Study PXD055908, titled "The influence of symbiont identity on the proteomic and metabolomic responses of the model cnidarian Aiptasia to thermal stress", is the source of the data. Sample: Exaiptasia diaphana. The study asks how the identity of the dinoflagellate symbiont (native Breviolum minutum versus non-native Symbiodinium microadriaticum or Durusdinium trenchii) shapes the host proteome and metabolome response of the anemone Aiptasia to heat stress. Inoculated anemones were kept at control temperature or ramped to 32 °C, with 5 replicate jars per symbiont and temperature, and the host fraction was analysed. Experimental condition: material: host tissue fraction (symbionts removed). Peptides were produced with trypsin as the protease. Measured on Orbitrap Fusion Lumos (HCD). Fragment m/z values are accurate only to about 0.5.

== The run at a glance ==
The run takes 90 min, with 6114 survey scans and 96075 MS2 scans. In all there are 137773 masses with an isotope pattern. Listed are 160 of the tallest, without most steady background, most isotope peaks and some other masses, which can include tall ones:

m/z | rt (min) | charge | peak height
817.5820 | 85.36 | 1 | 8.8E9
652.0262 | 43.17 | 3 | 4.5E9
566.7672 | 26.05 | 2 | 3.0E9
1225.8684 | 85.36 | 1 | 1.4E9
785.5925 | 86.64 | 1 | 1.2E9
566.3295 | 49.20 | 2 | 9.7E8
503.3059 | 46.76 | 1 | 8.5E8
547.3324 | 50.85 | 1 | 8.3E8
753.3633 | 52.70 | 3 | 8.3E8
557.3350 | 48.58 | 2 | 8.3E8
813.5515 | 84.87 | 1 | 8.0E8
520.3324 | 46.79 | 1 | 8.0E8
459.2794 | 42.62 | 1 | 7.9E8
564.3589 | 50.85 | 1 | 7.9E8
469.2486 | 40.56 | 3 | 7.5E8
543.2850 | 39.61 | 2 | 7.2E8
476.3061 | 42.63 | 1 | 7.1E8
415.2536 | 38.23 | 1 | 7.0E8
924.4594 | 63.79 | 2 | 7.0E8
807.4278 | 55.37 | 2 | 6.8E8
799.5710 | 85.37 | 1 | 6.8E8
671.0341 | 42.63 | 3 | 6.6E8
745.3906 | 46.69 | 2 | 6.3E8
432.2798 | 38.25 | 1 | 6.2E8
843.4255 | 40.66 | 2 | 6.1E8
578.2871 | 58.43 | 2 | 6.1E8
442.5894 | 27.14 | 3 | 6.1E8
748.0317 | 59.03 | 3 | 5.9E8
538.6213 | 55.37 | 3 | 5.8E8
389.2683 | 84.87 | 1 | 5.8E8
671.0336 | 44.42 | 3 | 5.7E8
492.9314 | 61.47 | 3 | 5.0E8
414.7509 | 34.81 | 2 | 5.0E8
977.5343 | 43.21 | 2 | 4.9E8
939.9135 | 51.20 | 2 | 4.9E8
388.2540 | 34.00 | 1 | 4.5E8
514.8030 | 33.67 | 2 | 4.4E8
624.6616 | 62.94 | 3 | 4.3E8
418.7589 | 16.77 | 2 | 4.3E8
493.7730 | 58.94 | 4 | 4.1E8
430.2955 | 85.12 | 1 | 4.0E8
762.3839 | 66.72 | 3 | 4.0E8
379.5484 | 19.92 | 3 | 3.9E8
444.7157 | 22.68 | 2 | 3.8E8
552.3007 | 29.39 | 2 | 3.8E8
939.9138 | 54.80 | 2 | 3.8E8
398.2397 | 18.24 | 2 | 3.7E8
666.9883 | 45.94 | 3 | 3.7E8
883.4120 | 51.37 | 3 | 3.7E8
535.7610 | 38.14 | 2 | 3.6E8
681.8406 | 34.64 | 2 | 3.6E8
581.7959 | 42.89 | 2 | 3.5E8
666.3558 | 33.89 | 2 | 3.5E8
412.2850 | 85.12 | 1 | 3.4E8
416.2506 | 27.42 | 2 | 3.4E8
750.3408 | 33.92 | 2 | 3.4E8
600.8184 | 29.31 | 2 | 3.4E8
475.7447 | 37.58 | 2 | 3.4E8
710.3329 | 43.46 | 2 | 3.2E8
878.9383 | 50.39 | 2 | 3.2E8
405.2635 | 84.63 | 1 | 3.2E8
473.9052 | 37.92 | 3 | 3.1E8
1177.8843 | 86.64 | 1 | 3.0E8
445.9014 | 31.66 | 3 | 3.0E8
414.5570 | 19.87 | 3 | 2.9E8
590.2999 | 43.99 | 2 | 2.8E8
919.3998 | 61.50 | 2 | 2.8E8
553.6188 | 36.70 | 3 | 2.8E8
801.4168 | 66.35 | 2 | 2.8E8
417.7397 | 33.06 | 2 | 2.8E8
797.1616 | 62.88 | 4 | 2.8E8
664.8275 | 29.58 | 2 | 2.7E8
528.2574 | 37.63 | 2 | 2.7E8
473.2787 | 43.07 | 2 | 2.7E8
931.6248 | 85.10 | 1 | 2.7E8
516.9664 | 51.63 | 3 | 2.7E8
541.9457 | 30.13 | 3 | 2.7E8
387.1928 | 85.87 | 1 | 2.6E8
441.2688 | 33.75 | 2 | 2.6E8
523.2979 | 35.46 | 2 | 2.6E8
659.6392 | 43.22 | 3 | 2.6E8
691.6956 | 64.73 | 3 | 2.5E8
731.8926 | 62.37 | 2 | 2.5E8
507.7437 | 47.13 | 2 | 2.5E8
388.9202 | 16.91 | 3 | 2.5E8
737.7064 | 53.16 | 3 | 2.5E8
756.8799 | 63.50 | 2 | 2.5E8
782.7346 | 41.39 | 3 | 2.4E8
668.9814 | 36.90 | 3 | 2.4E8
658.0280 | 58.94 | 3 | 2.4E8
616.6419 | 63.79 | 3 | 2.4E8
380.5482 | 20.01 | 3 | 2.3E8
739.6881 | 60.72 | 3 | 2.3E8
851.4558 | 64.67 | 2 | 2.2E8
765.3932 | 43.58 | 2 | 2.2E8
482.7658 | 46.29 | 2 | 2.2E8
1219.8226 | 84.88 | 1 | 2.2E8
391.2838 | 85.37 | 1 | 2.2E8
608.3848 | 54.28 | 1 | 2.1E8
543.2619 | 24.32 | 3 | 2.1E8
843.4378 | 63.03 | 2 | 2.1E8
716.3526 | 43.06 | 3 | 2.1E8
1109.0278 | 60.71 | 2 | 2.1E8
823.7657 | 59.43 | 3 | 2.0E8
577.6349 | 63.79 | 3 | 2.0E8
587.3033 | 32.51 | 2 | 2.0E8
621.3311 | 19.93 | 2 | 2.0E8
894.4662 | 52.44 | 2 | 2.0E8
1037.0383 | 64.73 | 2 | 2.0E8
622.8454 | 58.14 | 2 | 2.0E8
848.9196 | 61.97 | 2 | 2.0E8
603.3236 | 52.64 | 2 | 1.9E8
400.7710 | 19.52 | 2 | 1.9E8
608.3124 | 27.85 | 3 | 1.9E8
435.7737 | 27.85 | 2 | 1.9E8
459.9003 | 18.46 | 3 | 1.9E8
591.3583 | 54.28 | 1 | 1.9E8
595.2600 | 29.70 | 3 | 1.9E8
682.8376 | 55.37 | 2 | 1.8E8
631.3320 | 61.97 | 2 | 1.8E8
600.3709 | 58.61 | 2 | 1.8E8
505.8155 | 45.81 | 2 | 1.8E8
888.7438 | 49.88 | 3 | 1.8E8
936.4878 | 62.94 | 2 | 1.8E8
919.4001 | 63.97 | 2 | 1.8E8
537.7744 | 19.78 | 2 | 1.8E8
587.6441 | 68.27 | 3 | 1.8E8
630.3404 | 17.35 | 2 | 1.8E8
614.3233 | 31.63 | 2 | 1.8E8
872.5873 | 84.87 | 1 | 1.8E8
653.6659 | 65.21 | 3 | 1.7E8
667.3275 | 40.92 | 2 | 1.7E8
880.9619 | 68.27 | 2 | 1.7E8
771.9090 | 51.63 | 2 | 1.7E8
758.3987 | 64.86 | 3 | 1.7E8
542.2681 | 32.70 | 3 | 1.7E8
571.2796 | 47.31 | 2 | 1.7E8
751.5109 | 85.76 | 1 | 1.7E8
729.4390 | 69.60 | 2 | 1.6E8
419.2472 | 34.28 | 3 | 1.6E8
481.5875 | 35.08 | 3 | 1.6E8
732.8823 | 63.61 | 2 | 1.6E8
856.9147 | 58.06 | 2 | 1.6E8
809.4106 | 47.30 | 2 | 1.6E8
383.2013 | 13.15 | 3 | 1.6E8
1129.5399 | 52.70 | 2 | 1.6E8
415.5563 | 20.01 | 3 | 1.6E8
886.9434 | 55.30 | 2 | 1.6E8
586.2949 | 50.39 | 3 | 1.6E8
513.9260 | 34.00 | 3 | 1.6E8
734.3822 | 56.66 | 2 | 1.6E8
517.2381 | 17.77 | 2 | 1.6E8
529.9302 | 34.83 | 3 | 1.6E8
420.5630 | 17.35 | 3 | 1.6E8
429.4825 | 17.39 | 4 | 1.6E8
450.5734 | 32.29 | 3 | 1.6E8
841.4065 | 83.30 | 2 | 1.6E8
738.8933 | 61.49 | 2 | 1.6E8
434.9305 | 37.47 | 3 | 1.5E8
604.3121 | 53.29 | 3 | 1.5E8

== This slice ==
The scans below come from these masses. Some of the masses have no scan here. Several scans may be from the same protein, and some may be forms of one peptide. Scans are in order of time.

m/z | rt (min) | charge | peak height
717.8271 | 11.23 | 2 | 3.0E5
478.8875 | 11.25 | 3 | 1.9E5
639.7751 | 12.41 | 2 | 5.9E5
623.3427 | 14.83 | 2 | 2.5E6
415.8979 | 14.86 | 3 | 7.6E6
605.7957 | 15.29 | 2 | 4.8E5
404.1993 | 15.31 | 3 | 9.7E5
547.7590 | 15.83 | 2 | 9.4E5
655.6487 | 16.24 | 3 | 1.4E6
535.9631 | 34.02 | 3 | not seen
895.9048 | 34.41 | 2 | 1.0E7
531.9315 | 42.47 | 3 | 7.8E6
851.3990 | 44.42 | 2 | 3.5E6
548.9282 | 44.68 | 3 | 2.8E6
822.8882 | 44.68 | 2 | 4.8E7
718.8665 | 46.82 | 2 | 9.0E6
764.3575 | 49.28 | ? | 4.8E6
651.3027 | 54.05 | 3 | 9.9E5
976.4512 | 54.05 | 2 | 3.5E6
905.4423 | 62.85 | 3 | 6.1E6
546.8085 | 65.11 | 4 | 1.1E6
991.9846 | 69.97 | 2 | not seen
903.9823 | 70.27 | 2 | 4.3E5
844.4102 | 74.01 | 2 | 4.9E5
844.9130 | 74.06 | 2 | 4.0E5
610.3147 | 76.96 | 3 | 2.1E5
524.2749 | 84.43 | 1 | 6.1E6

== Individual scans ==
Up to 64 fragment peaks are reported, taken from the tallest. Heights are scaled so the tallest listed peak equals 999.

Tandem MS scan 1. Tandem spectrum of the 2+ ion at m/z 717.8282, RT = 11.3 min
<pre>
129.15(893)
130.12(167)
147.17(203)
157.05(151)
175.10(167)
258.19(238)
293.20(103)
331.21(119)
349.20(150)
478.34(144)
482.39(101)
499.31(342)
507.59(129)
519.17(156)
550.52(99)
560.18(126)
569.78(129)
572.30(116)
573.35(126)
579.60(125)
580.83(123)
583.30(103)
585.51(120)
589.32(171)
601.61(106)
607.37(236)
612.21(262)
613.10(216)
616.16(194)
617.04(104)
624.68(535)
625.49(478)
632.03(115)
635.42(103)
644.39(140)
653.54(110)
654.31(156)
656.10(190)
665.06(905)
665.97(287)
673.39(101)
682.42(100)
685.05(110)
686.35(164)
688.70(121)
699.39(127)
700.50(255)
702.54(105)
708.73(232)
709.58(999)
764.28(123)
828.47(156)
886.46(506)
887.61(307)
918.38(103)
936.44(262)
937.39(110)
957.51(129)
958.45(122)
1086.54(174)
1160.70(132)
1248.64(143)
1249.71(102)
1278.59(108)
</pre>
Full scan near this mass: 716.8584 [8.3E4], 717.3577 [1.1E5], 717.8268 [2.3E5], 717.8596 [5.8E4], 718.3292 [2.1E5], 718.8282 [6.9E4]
Annotated peaks: 175.10 y(1) +R; 349.20 y(3) +SS; 478.34 y(4) +E; 607.37 y(5) +E; 936.44 y(8) +EAE; 1278.59 y(11) +QVD; 499.31 b(4); 699.39 b(6) +EA; 828.47 b(7) +E; 957.51 b(8) +E; 1086.54 b(9) +E; 157.05 y(1)-H2O; 331.21 y(3)-H2O; 589.32 y(5)-H2O; 918.38 y(8)-H2O; 682.42 b(6)-NH3; 129.15 a(1); 708.73 prec-H2O(2+); 937.39 y(8) 13C
What it could be:
1. RQVDEAEEESSR - 0.99
Protein: Uncharacterized protein (A0A913XA20)

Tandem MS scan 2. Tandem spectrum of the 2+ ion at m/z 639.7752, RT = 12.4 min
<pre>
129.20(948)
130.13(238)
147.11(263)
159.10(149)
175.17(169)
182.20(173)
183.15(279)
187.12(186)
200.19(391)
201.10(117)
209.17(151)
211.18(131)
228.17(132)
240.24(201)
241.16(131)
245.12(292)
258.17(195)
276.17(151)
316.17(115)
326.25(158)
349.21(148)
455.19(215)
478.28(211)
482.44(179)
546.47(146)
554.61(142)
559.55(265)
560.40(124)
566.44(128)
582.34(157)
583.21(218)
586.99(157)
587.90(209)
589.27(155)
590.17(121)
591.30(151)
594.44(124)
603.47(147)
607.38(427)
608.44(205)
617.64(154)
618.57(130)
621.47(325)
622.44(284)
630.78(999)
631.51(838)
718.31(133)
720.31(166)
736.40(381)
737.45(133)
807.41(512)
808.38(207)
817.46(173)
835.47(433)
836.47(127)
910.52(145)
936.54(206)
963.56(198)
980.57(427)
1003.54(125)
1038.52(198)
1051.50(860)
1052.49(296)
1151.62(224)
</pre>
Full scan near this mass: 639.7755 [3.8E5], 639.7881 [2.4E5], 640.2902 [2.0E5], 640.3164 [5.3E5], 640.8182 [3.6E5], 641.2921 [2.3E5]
Compared with scan 1, the neutral mass is about 156.11 Da lighter. Recurring here: scan 1's y(1), y(3), y(4), y(5) and y(8).
Annotated peaks: 175.17 y(1) +R; 349.21 y(3) +SS; 478.28 y(4) +E; 607.38 y(5) +E; 736.40 y(6) +E; 807.41 y(7) +A; 936.54 y(8) +E; 1051.50 y(9) +D; 228.17 b(2) +QV; 211.18 b(2)-NH3; 326.25 b(3)-NH3; 455.19 b(4)-NH3; 200.19 a(2); 630.78 prec-H2O(2+); 608.44 y(5) 13C; 737.45 y(6) 13C; 808.38 y(7) 13C; 1052.49 y(9) 13C
What it could be:
1. QVDEAEEESSR - 0.99
Protein: Uncharacterized protein (A0A913XA20)

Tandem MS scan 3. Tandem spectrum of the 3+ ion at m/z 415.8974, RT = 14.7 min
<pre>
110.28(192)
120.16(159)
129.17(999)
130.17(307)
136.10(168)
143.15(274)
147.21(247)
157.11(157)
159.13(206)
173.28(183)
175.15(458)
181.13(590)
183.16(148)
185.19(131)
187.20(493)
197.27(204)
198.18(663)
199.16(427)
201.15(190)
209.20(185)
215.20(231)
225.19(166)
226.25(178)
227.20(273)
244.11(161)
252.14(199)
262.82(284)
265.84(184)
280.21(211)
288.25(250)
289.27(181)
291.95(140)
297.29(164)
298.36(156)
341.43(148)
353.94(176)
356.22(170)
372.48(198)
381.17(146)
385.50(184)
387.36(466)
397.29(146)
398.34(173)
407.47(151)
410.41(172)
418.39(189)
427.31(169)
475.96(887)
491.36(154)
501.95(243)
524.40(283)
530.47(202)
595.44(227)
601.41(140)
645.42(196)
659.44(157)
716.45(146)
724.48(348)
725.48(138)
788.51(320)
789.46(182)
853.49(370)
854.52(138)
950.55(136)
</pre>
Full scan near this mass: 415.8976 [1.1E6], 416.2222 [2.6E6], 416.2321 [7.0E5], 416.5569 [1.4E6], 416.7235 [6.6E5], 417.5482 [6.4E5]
Annotated peaks: 175.15 y(1) +R; 530.47 y(4) +LKN; 265.84 y(4)(2+); 659.44 y(5) +E; 788.51 y(6) +E; 501.95 y(8)(2+) +TI; 244.11 b(2) +DK; 173.28 b(3)(2+) +T; 716.45 b(6) +IEE; 157.11 y(1)-H2O; 226.25 b(2)-H2O; 227.20 b(2)-NH3; 789.46 y(6) 13C
What it could be:
1. DKTIEELKNR - 0.90
Protein: Uncharacterized protein (A0A913WWE5)

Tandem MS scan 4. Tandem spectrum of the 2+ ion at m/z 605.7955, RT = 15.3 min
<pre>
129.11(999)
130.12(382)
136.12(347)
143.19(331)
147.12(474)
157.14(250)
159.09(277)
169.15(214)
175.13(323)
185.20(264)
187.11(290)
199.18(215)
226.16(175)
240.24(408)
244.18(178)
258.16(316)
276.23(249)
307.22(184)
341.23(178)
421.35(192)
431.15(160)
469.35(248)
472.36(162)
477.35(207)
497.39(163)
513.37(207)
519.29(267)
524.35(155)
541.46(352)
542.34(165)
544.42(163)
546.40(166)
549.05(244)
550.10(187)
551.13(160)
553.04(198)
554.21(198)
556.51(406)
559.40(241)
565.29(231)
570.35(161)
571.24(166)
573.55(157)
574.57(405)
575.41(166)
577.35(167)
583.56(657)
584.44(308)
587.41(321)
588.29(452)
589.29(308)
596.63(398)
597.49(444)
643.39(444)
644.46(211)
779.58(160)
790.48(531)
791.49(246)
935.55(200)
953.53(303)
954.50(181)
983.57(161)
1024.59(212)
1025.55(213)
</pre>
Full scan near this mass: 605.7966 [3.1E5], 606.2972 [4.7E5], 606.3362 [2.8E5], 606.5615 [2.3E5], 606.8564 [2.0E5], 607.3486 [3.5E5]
Annotated peaks: 147.12 y(1) +K; 341.23 y(3) +GH; 469.35 y(4) +Q; 643.39 y(6) +SS; 790.48 y(7) +F; 953.53 y(8) +Y; 477.35 y(8)(2+); 1024.59 y(9) +A; 187.11 b(2) +VS; 258.16 b(3) +A; 421.35 b(4) +Y; 129.11 y(1)-H2O; 935.55 y(8)-H2O; 169.15 b(2)-H2O; 240.24 b(3)-H2O; 159.09 a(2); 556.51 y(5) or y(10)(2+); 596.63 prec-H2O(2+); 136.12 imm(Y); 644.46 y(6) 13C; 791.49 y(7) 13C; 954.50 y(8) 13C
What it could be:
1. VSAYFSSQGHK - 0.99
Protein: Caspase-3 (A0A913XIS4)

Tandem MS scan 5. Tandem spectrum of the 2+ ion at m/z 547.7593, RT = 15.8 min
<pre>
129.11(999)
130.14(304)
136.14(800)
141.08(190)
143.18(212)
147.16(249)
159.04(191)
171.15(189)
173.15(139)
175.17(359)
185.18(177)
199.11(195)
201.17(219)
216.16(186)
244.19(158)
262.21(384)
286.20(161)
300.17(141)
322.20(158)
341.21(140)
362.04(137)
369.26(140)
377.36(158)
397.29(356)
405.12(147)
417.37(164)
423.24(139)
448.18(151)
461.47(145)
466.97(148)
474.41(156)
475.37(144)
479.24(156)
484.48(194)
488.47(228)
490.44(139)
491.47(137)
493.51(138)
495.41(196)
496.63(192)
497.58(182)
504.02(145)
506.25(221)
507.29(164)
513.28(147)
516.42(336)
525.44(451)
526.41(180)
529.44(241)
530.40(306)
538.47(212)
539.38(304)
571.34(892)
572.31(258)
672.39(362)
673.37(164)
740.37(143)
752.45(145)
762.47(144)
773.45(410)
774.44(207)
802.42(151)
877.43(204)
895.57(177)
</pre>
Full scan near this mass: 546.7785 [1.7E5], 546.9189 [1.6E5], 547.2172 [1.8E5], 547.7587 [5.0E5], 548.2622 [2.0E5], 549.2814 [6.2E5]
Annotated peaks: 175.17 y(1) +R; 262.21 y(2) +S; 377.36 y(3) +D; 474.41 y(4) +P; 571.34 y(5) +P; 286.20 y(5)(2+); 672.39 y(6) +T; 773.45 y(7) +T; 159.04 b(2) +TG; 322.20 b(3) +Y; 423.24 b(4) +T; 244.19 y(2)-H2O; 141.08 b(2)-H2O; 506.25 b(5)-H2O; 136.14 imm(Y); 572.31 y(5) 13C; 673.37 y(6) 13C; 774.44 y(7) 13C
What it could be:
1. TGYTTPPDSR - 0.99
Protein: Uncharacterized protein (A0A913XA20)

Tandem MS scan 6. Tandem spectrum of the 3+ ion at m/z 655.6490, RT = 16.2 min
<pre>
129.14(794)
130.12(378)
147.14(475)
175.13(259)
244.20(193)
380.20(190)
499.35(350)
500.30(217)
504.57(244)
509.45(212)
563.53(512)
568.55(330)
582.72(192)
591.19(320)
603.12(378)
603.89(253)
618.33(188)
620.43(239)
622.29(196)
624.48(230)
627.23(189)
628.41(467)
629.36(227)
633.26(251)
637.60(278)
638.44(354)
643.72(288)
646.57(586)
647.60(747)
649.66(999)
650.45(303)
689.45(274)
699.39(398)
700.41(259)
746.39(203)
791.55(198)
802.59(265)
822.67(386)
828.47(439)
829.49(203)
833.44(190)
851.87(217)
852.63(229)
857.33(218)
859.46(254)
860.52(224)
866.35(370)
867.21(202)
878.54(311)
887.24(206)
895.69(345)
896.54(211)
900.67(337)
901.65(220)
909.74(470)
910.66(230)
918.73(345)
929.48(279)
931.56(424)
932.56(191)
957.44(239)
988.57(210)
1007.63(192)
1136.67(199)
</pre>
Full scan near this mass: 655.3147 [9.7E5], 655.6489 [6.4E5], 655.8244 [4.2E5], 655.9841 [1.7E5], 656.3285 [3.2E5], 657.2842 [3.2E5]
Annotated peaks: 147.14 y(1) +K; 791.55 y(7); 878.54 y(8) +S; 1007.63 y(9) +E; 504.57 y(9)(2+); 1136.67 y(10) +E; 633.26 y(11)(2+) +E; 499.35 b(4); 628.41 b(5) +E; 699.39 b(6) +A; 828.47 b(7) +E; 957.44 b(8) +E; 822.67 b(14)(2+); 866.35 b(15)(2+) +S; 909.74 b(16)(2+) +S; 624.48 y(11)-H2O(2+); 900.67 b(16)-H2O(2+); 129.14 a(1) or y(1)-H2O; 649.66 prec-H2O(3+); 629.36 b(5) 13C; 829.49 b(7) 13C
What it could be:
1. RQVDEAEEESSRLNSSK picked at isotope +1 - 0.99
Protein: Uncharacterized protein (A0A913XA20)

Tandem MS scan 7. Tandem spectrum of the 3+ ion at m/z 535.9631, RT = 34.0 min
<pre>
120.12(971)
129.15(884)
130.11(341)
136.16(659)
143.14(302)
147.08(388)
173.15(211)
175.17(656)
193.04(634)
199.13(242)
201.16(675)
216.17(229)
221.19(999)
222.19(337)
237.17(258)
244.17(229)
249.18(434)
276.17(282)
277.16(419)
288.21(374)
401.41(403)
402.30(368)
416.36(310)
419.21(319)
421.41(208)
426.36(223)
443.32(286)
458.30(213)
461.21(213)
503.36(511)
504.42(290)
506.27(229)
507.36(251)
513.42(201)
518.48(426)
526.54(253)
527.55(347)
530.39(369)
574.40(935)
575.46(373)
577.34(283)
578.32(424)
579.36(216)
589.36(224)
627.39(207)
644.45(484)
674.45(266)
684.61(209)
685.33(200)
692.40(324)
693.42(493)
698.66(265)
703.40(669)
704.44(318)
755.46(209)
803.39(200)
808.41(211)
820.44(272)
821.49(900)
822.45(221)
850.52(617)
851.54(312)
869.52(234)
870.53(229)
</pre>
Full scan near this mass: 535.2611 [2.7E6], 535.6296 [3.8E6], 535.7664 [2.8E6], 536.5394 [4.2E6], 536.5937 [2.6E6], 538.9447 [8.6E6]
Annotated peaks: 175.17 y(1) +R; 288.21 y(2) +I; 401.41 y(3) +L; 530.39 y(4) +E; 644.45 y(5) +N; 216.17 b(2) +SK; 443.32 b(4) +NI; 627.39 y(5)-NH3; 755.46 y(6)-NH3; 869.52 y(7)-NH3; 199.13 b(2)-NH3; 426.36 b(4)-NH3; 589.36 b(5)-NH3; 136.16 imm(Y)
What it could be:
1. SKNIYLNQNELIR picked at isotope +1 - 0.99
Protein: HMG box domain-containing protein (A0A913WQL0)

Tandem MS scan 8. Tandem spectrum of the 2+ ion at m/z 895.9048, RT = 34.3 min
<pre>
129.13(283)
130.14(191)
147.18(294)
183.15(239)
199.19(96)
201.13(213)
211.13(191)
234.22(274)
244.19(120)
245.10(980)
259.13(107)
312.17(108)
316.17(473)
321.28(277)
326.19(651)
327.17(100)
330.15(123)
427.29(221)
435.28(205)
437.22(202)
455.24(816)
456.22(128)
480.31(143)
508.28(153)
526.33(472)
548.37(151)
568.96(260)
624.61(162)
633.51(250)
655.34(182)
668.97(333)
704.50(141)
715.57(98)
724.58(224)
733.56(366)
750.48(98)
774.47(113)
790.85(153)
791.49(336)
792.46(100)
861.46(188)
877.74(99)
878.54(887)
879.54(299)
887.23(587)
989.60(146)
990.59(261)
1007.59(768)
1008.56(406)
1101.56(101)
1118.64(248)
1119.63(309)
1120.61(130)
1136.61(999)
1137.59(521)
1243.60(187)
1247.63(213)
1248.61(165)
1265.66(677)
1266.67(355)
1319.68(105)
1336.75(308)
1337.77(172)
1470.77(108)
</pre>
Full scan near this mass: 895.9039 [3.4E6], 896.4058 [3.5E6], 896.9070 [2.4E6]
Annotated peaks: 147.18 y(1) +K; 234.22 y(2) +S; 321.28 y(3) +S; 435.28 y(4) +N; 548.37 y(5) +L; 704.50 y(6) +R; 791.49 y(7) +S; 878.54 y(8) +S; 1007.59 y(9) +E; 1136.61 y(10) +E; 568.96 y(10)(2+); 1265.66 y(11) +E; 633.51 y(11)(2+); 1336.75 y(12) +A; 668.97 y(12)(2+); 733.56 y(13)(2+) +E; 790.85 y(14)(2+) +D; 211.13 b(2) +(pyro)-QV; 326.19 b(3) +D; 455.24 b(4) +E; 526.33 b(5) +A; 655.34 b(6) +E; 1243.60 b(11); 1470.77 b(13) +LN; 129.13 y(1)-H2O; 774.47 y(7)-NH3; 861.46 y(8)-NH3; 989.60 y(9)-H2O; 990.59 y(9)-NH3; 1118.64 y(10)-H2O; 1119.63 y(10)-NH3; 1247.63 y(11)-H2O; 1319.68 y(12)-NH3; 724.58 y(13)-H2O(2+); 437.22 b(4)-H2O; 508.28 b(5)-H2O; 183.15 a(2); 427.29 a(4); 887.23 prec-H2O(2+); 456.22 b(4) 13C; 792.46 y(7) 13C; 879.54 y(8) 13C; 1008.56 y(9) 13C; 1120.61 y(10)-NH3 13C; 1137.59 y(10) 13C; 1266.67 y(11) 13C; 1337.77 y(12) 13C
What it could be:
1. (pyro)-QVDEAEEESSRLNSSK - 0.99
Protein: Uncharacterized protein (A0A913XA20)

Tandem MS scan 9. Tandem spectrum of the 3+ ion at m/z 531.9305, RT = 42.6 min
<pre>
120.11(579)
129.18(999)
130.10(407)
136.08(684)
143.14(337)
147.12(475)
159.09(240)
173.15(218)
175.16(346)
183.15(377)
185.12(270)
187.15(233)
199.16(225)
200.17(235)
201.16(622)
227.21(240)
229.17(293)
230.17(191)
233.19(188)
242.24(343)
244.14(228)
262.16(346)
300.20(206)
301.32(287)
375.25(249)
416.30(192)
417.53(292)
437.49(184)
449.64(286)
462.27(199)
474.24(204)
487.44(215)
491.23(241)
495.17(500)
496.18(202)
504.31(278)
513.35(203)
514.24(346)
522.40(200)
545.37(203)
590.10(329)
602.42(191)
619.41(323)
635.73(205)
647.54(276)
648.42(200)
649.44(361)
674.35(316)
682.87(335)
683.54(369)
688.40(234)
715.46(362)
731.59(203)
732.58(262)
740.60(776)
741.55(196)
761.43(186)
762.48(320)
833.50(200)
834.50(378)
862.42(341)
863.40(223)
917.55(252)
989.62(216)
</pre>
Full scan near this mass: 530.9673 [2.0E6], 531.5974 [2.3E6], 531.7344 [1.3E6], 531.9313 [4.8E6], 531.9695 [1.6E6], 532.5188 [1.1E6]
Annotated peaks: nothing assigned
What it could be: no peptide assigned

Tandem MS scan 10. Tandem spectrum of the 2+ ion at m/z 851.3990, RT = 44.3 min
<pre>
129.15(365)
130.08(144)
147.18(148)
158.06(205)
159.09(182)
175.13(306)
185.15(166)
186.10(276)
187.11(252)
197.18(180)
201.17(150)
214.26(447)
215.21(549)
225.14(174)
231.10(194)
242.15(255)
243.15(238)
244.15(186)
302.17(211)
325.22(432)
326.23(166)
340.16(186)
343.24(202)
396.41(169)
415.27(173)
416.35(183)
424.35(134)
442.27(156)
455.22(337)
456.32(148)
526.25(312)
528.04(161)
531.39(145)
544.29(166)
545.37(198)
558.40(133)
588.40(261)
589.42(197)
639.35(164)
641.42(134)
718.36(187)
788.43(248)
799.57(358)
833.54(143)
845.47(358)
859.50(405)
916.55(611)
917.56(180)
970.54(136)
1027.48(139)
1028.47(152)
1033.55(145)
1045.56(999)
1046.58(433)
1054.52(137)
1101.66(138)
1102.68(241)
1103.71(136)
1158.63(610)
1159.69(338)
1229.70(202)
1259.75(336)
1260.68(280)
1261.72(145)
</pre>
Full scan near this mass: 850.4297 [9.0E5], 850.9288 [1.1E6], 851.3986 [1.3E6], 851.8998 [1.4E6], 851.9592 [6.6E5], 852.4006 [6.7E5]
Annotated peaks: 175.13 y(1) +R; 416.35 y(3) +LQ; 545.37 y(4) +E; 845.47 y(6) +NE(cam); 916.55 y(7) +A; 1045.56 y(8) +E; 1158.63 y(9) +L; 1229.70 y(10) +A; 243.15 b(2) +EL; 544.29 b(5) +DDA; 1028.47 y(8)-NH3; 225.14 b(2)-H2O; 340.16 b(3)-H2O; 455.22 b(4)-H2O; 526.25 b(5)-H2O; 639.35 b(6)-H2O; 215.21 a(2); 917.56 y(7) 13C; 1046.58 y(8) 13C; 1159.69 y(9) 13C
What it could be:
1. ELDDALEANE(cam)ELQR - 0.60
2. ELDDALE(cam)ANEELQR - 0.10
The fragments leave the site open.
Protein: Uncharacterized protein (A0A913XA20), if the peptide is right

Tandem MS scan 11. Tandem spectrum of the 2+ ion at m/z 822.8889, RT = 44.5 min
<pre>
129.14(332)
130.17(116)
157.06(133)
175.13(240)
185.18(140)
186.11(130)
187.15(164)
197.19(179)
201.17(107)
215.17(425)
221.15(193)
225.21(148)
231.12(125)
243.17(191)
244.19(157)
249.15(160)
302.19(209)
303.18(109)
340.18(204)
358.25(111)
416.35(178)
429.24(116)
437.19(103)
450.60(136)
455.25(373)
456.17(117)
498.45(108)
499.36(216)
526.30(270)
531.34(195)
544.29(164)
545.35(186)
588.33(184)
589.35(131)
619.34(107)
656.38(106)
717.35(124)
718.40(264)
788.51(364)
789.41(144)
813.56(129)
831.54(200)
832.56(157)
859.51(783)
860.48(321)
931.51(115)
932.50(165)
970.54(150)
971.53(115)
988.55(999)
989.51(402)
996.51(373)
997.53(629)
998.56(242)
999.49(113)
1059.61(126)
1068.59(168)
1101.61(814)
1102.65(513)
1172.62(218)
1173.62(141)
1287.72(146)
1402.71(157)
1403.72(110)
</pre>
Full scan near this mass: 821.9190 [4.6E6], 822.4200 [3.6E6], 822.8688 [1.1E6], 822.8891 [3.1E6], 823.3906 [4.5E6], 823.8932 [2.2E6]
Annotated peaks: 175.13 y(1) +R; 303.18 y(2) +Q; 416.35 y(3) +L; 545.35 y(4) +E; 788.51 y(6) +NE; 859.51 y(7) +A; 988.55 y(8) +E; 1101.61 y(9) +L; 1172.62 y(10) +A; 1287.72 y(11) +D; 1402.71 y(12) +D; 243.17 b(2) +EL; 358.25 b(3) +D; 544.29 b(5) +DA; 157.06 y(1)-H2O; 656.38 y(5)-H2O; 970.54 y(8)-H2O; 225.21 b(2)-H2O; 340.18 b(3)-H2O; 455.25 b(4)-H2O; 526.30 b(5)-H2O; 215.17 a(2); 456.17 b(4)-H2O 13C; 789.41 y(6) 13C; 860.48 y(7) 13C; 989.51 y(8) 13C; 1102.65 y(9) 13C; 1173.62 y(10) 13C; 1403.72 y(12) 13C
What it could be:
1. ELDDALEANEELQR - 0.99
Protein: Uncharacterized protein (A0A913XA20)

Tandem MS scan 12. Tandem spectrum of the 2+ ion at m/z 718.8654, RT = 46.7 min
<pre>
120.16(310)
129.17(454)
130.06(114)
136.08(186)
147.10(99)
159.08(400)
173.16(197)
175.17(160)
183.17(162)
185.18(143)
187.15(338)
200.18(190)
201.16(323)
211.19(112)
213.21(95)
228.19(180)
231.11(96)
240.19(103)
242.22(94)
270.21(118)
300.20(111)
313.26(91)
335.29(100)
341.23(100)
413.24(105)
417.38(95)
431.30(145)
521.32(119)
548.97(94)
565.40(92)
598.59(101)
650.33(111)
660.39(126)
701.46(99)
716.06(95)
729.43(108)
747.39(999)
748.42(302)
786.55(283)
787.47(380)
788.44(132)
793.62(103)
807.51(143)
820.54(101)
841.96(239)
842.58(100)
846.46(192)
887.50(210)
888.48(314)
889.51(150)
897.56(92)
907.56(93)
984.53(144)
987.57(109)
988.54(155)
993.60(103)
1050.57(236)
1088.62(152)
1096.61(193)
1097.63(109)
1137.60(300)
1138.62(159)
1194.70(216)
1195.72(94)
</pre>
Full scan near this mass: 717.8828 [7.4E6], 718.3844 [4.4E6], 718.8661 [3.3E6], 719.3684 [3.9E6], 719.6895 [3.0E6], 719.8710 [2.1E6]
Annotated peaks: 147.10 y(1) +K; 335.29 y(3) +ST; 521.32 y(5) +GE; 650.33 y(6) +E; 747.39 y(7) +P; 846.46 y(8) +V; 993.60 y(9) +F; 1050.57 y(10) +G; 1137.60 y(11) +S; 187.15 b(2) +SV; 300.20 b(3) +L; 787.47 b(8); 129.17 y(1)-H2O; 159.08 a(2); 120.16 imm(F); 748.42 y(7) 13C; 788.44 b(8) 13C; 1138.62 y(11) 13C
What it could be:
1. SVLSGFVPEGESTK - 0.99
Protein: Uncharacterized protein (A0A913YGB0)

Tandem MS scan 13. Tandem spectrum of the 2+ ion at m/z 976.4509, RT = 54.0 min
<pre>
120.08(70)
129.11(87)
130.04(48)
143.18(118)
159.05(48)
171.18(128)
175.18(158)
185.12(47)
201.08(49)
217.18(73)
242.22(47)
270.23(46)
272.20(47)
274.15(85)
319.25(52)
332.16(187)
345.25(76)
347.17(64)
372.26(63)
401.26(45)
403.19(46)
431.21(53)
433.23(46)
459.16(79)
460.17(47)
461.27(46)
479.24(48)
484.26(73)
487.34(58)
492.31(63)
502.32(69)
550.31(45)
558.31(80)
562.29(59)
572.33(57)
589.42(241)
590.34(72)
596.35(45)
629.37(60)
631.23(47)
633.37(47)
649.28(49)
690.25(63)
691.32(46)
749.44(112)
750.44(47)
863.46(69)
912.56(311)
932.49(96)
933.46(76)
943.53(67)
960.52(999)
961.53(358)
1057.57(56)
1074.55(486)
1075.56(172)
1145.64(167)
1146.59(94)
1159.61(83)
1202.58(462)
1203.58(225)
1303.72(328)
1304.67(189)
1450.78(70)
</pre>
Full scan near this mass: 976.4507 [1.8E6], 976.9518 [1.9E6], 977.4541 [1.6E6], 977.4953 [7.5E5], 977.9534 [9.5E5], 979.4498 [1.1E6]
Annotated peaks: 175.18 y(1) +R; 274.15 y(2) +V; 345.25 y(3) +A; 492.31 y(4) +F; 589.42 y(5) +P; 749.44 y(6) +C(cam); 863.46 y(7) +N; 960.52 y(8) +P; 1074.55 y(9) +N; 1145.64 y(10) +A; 1202.58 y(11) +G; 1303.72 y(12) +T; 1450.78 y(13) +F; 171.18 b(2) +AV; 272.20 b(3) +T; 502.32 b(5) +DD; 649.28 b(6) +F; 1203.58 b(12); 572.33 y(5)-NH3; 943.53 y(8)-NH3; 1057.57 y(9)-NH3; 484.26 b(5)-H2O; 631.23 b(6)-H2O; 143.18 a(2); 120.08 imm(F); 590.34 y(5) 13C; 961.53 y(8) 13C; 1075.56 y(9) 13C; 1146.59 y(10) 13C; 1304.67 y(12) 13C
What it could be:
1. AVTDDFTGANPNC(cam)PFAVR - 0.99
Protein: Dipeptidyl peptidase 2 (A0A913WNT3)

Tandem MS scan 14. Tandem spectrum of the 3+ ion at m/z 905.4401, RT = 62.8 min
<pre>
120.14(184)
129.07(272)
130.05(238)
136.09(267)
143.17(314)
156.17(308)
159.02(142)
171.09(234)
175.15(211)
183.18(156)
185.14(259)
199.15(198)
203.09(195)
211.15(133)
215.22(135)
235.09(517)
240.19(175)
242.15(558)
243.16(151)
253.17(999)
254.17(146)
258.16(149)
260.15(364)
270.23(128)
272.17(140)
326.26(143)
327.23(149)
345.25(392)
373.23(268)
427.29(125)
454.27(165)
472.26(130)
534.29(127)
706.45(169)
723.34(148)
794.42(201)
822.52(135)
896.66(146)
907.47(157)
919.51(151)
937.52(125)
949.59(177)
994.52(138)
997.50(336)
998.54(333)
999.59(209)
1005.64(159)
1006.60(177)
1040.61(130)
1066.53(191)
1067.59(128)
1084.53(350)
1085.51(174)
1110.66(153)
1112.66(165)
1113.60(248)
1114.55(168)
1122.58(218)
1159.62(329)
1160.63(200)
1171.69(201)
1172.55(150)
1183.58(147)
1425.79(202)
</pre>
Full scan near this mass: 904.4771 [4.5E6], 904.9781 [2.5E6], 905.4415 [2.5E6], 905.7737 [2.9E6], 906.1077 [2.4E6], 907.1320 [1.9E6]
Annotated peaks: nothing assigned
What it could be: not identified

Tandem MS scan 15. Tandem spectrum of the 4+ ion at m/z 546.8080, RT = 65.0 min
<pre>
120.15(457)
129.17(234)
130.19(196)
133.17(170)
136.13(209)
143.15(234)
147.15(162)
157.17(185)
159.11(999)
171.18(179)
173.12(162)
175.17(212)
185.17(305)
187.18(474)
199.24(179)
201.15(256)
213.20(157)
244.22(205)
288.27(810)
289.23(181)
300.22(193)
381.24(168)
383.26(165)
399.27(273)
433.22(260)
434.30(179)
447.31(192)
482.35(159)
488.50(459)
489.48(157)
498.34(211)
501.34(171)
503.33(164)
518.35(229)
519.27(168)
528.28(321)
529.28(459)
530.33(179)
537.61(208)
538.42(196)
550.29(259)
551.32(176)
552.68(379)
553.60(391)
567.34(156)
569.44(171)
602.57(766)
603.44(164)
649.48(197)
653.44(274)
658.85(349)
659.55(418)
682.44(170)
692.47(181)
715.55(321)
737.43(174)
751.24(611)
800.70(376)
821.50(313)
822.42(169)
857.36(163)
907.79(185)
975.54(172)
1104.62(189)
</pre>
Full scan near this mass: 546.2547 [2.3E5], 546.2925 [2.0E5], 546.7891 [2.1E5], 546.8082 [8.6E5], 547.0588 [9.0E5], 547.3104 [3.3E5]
Annotated peaks: 175.17 y(1) +R; 288.27 y(2) +L; 653.44 y(5) +HLD; 975.54 y(9); 488.50 y(9)(2+); 1104.62 y(10) +E; 552.68 y(10)(2+); 602.57 y(11)(2+) +V; 658.85 y(12)(2+) +L; 715.55 y(13)(2+) +I; 751.24 y(14)(2+) +A; 501.34 y(14)(3+); 800.70 y(15)(2+) +V; 857.36 y(16)(2+) +L; 907.79 y(17)(2+) +T; 187.18 b(2) +SV; 157.17 y(1)-H2O; 498.34 y(4)-H2O; 567.34 b(6)-H2O; 737.43 b(8)-H2O; 482.35 b(10)-H2O(2+); 159.11 a(2)
What it could be:
1. SVSPTLVAILVEGGAHHLDLR - 0.99
Protein: Dipeptidyl peptidase 2 (A0A913WNT3)

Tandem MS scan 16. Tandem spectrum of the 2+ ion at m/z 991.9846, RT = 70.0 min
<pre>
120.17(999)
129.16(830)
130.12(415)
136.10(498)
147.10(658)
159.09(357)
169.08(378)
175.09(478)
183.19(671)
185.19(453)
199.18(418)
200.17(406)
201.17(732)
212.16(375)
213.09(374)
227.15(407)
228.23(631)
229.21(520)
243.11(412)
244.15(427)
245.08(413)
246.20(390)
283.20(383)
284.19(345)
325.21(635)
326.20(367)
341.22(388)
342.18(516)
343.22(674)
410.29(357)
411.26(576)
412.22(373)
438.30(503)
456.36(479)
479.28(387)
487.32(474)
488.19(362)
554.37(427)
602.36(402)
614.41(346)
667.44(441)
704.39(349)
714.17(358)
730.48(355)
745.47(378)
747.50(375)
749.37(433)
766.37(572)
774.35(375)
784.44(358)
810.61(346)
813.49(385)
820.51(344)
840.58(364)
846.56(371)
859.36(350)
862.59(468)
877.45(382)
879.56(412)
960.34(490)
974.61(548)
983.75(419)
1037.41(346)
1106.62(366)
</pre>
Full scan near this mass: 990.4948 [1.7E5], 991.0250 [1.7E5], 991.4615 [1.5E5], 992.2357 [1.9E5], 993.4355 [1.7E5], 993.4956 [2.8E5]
Annotated peaks: 175.09 y(1) +R; 554.37 y(4) +HQN; 667.44 y(5) +L; 766.37 y(6) +V; 879.56 y(7) +L; 1106.62 y(9) +NL; 342.18 b(3) +EDP; 877.45 b(7); 227.15 b(2)-H2O; 859.36 b(7)-H2O; 120.17 imm(F); 159.09 imm(W)
What it could be:
1. EDPDSWFNLLVLHQNR - 0.70
Protein: Double-strand break repair protein (A0A913XRZ0), if the peptide is right

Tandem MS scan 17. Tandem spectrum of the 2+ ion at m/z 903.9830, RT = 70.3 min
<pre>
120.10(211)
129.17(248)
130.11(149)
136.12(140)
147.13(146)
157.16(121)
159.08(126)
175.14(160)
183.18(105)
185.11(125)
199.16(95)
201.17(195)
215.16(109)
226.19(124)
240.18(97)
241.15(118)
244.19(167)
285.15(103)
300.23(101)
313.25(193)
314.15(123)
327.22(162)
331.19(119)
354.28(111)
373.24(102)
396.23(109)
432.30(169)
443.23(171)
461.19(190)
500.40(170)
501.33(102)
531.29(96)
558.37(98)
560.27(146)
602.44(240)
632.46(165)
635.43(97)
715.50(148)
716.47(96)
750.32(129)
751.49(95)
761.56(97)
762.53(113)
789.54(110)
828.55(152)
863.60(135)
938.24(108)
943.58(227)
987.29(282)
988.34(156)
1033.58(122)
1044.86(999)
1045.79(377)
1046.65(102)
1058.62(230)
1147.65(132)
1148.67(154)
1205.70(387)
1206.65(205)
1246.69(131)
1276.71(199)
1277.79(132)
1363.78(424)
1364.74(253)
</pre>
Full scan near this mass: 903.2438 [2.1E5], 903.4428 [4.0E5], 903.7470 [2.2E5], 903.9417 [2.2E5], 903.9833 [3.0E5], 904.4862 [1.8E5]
Annotated peaks: 175.14 y(1) +R; 432.30 y(4) +SAV; 715.50 y(7) +LGI; 828.55 y(8) +L; 943.58 y(9) +D; 1058.62 y(10) +D; 1205.70 y(11) +F; 1276.71 y(12) +A; 1363.78 y(13) +S; 201.17 b(2) +IS; 531.29 b(6); 157.16 y(1)-H2O; 183.18 b(2)-H2O; 240.18 b(3)-H2O; 327.22 b(4)-H2O or y(3)-H2O; 602.44 y(6) or b(7); 120.10 imm(F); 1206.65 y(11) 13C; 1277.79 y(12) 13C; 1364.74 y(13) 13C
What it could be:
1. ISGSVSAFDDLLGISAVR - 0.99
Protein: Uncharacterized protein (A0A913XFW9)

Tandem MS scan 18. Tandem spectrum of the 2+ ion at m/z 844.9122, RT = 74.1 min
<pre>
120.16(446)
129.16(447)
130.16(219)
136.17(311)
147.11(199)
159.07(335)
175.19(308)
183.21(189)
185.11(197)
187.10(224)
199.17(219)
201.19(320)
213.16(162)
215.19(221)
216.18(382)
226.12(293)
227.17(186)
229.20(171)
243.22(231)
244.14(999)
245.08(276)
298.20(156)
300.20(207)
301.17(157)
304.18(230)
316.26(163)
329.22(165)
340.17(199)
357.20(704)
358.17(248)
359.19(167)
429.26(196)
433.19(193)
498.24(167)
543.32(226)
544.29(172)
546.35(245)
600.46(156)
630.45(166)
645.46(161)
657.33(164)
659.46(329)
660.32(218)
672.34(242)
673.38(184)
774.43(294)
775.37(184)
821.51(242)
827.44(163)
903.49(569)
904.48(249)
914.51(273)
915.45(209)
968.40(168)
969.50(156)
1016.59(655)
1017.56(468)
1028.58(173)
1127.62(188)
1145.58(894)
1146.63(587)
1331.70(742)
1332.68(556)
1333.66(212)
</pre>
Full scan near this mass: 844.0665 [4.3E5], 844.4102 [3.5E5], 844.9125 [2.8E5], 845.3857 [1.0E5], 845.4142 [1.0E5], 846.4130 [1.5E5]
Annotated peaks: 175.19 y(1) +R; 304.18 y(2) +E; 433.19 y(3) +E; 546.35 y(4) +L; 659.46 y(5) +I; 774.43 y(6) +D; 903.49 y(7) +E; 1016.59 y(8) +I; 1145.58 y(9) +E; 1331.70 y(10) +W; 244.14 b(2) +NE; 357.20 b(3) +L; 543.32 b(4) +W; 672.34 b(5) +E; 914.51 b(7) +IE; 1127.62 y(9)-H2O; 226.12 b(2)-H2O; 340.17 b(3)-NH3; 216.18 a(2); 329.22 a(3); 159.07 imm(W); 358.17 b(3) 13C; 775.37 y(6) 13C; 904.48 y(7) 13C; 1017.56 y(8) 13C; 1146.63 y(9) 13C; 1332.68 y(10) 13C
What it could be:
1. NELWEIEDILEER picked at isotope +1 - 0.99
Protein: Chromo domain-containing protein (A0A913WPX1)

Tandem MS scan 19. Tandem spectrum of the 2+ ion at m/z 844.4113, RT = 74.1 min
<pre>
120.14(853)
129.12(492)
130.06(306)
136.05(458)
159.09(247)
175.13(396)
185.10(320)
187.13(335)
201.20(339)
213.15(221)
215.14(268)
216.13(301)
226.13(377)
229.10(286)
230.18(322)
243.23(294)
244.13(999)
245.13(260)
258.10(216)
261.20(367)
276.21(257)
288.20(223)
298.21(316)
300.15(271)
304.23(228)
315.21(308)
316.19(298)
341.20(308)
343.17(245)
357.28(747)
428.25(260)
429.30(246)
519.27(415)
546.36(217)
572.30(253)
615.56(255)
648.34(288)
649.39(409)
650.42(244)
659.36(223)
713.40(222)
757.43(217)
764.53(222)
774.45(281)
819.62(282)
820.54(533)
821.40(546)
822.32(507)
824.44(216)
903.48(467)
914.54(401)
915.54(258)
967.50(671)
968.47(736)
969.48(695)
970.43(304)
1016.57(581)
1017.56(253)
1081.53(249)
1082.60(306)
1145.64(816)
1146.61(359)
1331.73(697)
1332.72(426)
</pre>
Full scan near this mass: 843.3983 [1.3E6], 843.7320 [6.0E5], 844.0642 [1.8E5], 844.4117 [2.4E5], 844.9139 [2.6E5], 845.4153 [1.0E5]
Annotated peaks: 175.13 y(1) +R; 304.23 y(2) +E; 546.36 y(4) +LE; 659.36 y(5) +I; 774.45 y(6) +D; 903.48 y(7) +E; 1016.57 y(8) +I; 1145.64 y(9) +E; 1331.73 y(10) +W; 244.13 b(2) +NE; 357.28 b(3) +L; 914.54 b(7); 226.13 b(2)-H2O; 216.13 a(2); 757.43 y(6)-NH3 or a(6); 159.09 imm(W); 915.54 b(7) 13C; 1017.56 y(8) 13C; 1146.61 y(9) 13C; 1332.72 y(10) 13C
What it could be:
1. NELWEIEDILEER - 0.99
Protein: Chromo domain-containing protein (A0A913WPX1)

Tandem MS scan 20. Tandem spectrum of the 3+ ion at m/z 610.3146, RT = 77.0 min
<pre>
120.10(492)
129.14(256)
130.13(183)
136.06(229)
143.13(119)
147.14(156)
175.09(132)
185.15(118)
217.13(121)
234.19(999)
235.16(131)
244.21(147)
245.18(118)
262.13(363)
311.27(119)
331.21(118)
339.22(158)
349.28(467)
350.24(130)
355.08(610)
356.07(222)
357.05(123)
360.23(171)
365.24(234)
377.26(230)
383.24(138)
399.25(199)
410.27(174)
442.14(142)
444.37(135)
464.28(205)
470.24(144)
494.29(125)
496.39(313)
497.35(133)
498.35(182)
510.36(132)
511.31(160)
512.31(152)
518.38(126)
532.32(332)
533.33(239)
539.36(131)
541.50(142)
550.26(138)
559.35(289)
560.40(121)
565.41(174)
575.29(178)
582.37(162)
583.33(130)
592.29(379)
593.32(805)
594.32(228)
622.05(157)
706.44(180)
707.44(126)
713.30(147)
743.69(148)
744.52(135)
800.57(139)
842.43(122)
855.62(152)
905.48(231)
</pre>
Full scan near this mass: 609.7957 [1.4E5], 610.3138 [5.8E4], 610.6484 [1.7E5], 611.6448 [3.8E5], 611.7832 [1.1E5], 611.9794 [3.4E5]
Annotated peaks: nothing assigned
What it could be: no confident match

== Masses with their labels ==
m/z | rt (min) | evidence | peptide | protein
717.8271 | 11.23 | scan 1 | RQVDEAEEESSR | Uncharacterized protein (A0A913XA20)
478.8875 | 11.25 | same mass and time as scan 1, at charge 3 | RQVDEAEEESSR | Uncharacterized protein (A0A913XA20)
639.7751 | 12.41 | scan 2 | QVDEAEEESSR | Uncharacterized protein (A0A913XA20)
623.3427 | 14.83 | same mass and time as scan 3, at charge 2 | DKTIEELKNR | Uncharacterized protein (A0A913WWE5)
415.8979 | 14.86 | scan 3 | DKTIEELKNR | Uncharacterized protein (A0A913WWE5)
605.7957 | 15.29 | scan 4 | VSAYFSSQGHK | Caspase-3 (A0A913XIS4)
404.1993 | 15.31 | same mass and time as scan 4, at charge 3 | VSAYFSSQGHK | Caspase-3 (A0A913XIS4)
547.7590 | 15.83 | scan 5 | TGYTTPPDSR | Uncharacterized protein (A0A913XA20)
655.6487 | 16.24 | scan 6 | RQVDEAEEESSRLNSSK picked at isotope +1 | Uncharacterized protein (A0A913XA20)
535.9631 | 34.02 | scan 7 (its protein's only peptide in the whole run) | SKNIYLNQNELIR picked at isotope +1 | HMG box domain-containing protein (A0A913WQL0) (rests on one peptide)
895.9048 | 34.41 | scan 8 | (pyro)-QVDEAEEESSRLNSSK | Uncharacterized protein (A0A913XA20)
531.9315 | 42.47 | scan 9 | not assigned | -
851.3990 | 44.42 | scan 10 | ELDDALEANE(cam)ELQR (uncertain) | Uncharacterized protein (A0A913XA20), if the peptide is right
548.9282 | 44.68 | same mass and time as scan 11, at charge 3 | ELDDALEANEELQR | Uncharacterized protein (A0A913XA20)
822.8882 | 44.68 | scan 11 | ELDDALEANEELQR | Uncharacterized protein (A0A913XA20)
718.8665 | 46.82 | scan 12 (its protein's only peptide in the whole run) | SVLSGFVPEGESTK | Uncharacterized protein (A0A913YGB0) (rests on one peptide)
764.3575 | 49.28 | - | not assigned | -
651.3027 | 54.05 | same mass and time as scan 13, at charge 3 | AVTDDFTGANPNC(cam)PFAVR | Dipeptidyl peptidase 2 (A0A913WNT3)
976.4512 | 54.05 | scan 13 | AVTDDFTGANPNC(cam)PFAVR | Dipeptidyl peptidase 2 (A0A913WNT3)
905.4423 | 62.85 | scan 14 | not assigned | -
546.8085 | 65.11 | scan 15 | SVSPTLVAILVEGGAHHLDLR | Dipeptidyl peptidase 2 (A0A913WNT3)
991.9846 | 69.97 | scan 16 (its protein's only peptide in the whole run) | EDPDSWFNLLVLHQNR (uncertain) | Double-strand break repair protein (A0A913XRZ0), if the peptide is right (rests on one peptide)
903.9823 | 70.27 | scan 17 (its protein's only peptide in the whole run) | ISGSVSAFDDLLGISAVR | Uncharacterized protein (A0A913XFW9) (rests on one peptide)
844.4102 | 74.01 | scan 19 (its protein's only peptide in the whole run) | NELWEIEDILEER | Chromo domain-containing protein (A0A913WPX1) (rests on one peptide)
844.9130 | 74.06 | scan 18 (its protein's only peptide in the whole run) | NELWEIEDILEER picked at isotope +1 | Chromo domain-containing protein (A0A913WPX1) (rests on one peptide)
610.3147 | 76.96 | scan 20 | not assigned | -
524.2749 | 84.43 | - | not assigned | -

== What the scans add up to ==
- Scans 1, 2, 5, 6, 8 and 11: 6 peptides of Uncharacterized protein (A0A913XA20). These scans cover residues 1880-1896, 1902-1915 and 1933-1942 of its 1966 residues. Scan 10 may belong here too.
- Scans 13 and 15: 2 peptides of Dipeptidyl peptidase 2 (A0A913WNT3). These scans cover residues 192-209 and 419-439 of its 465 residues.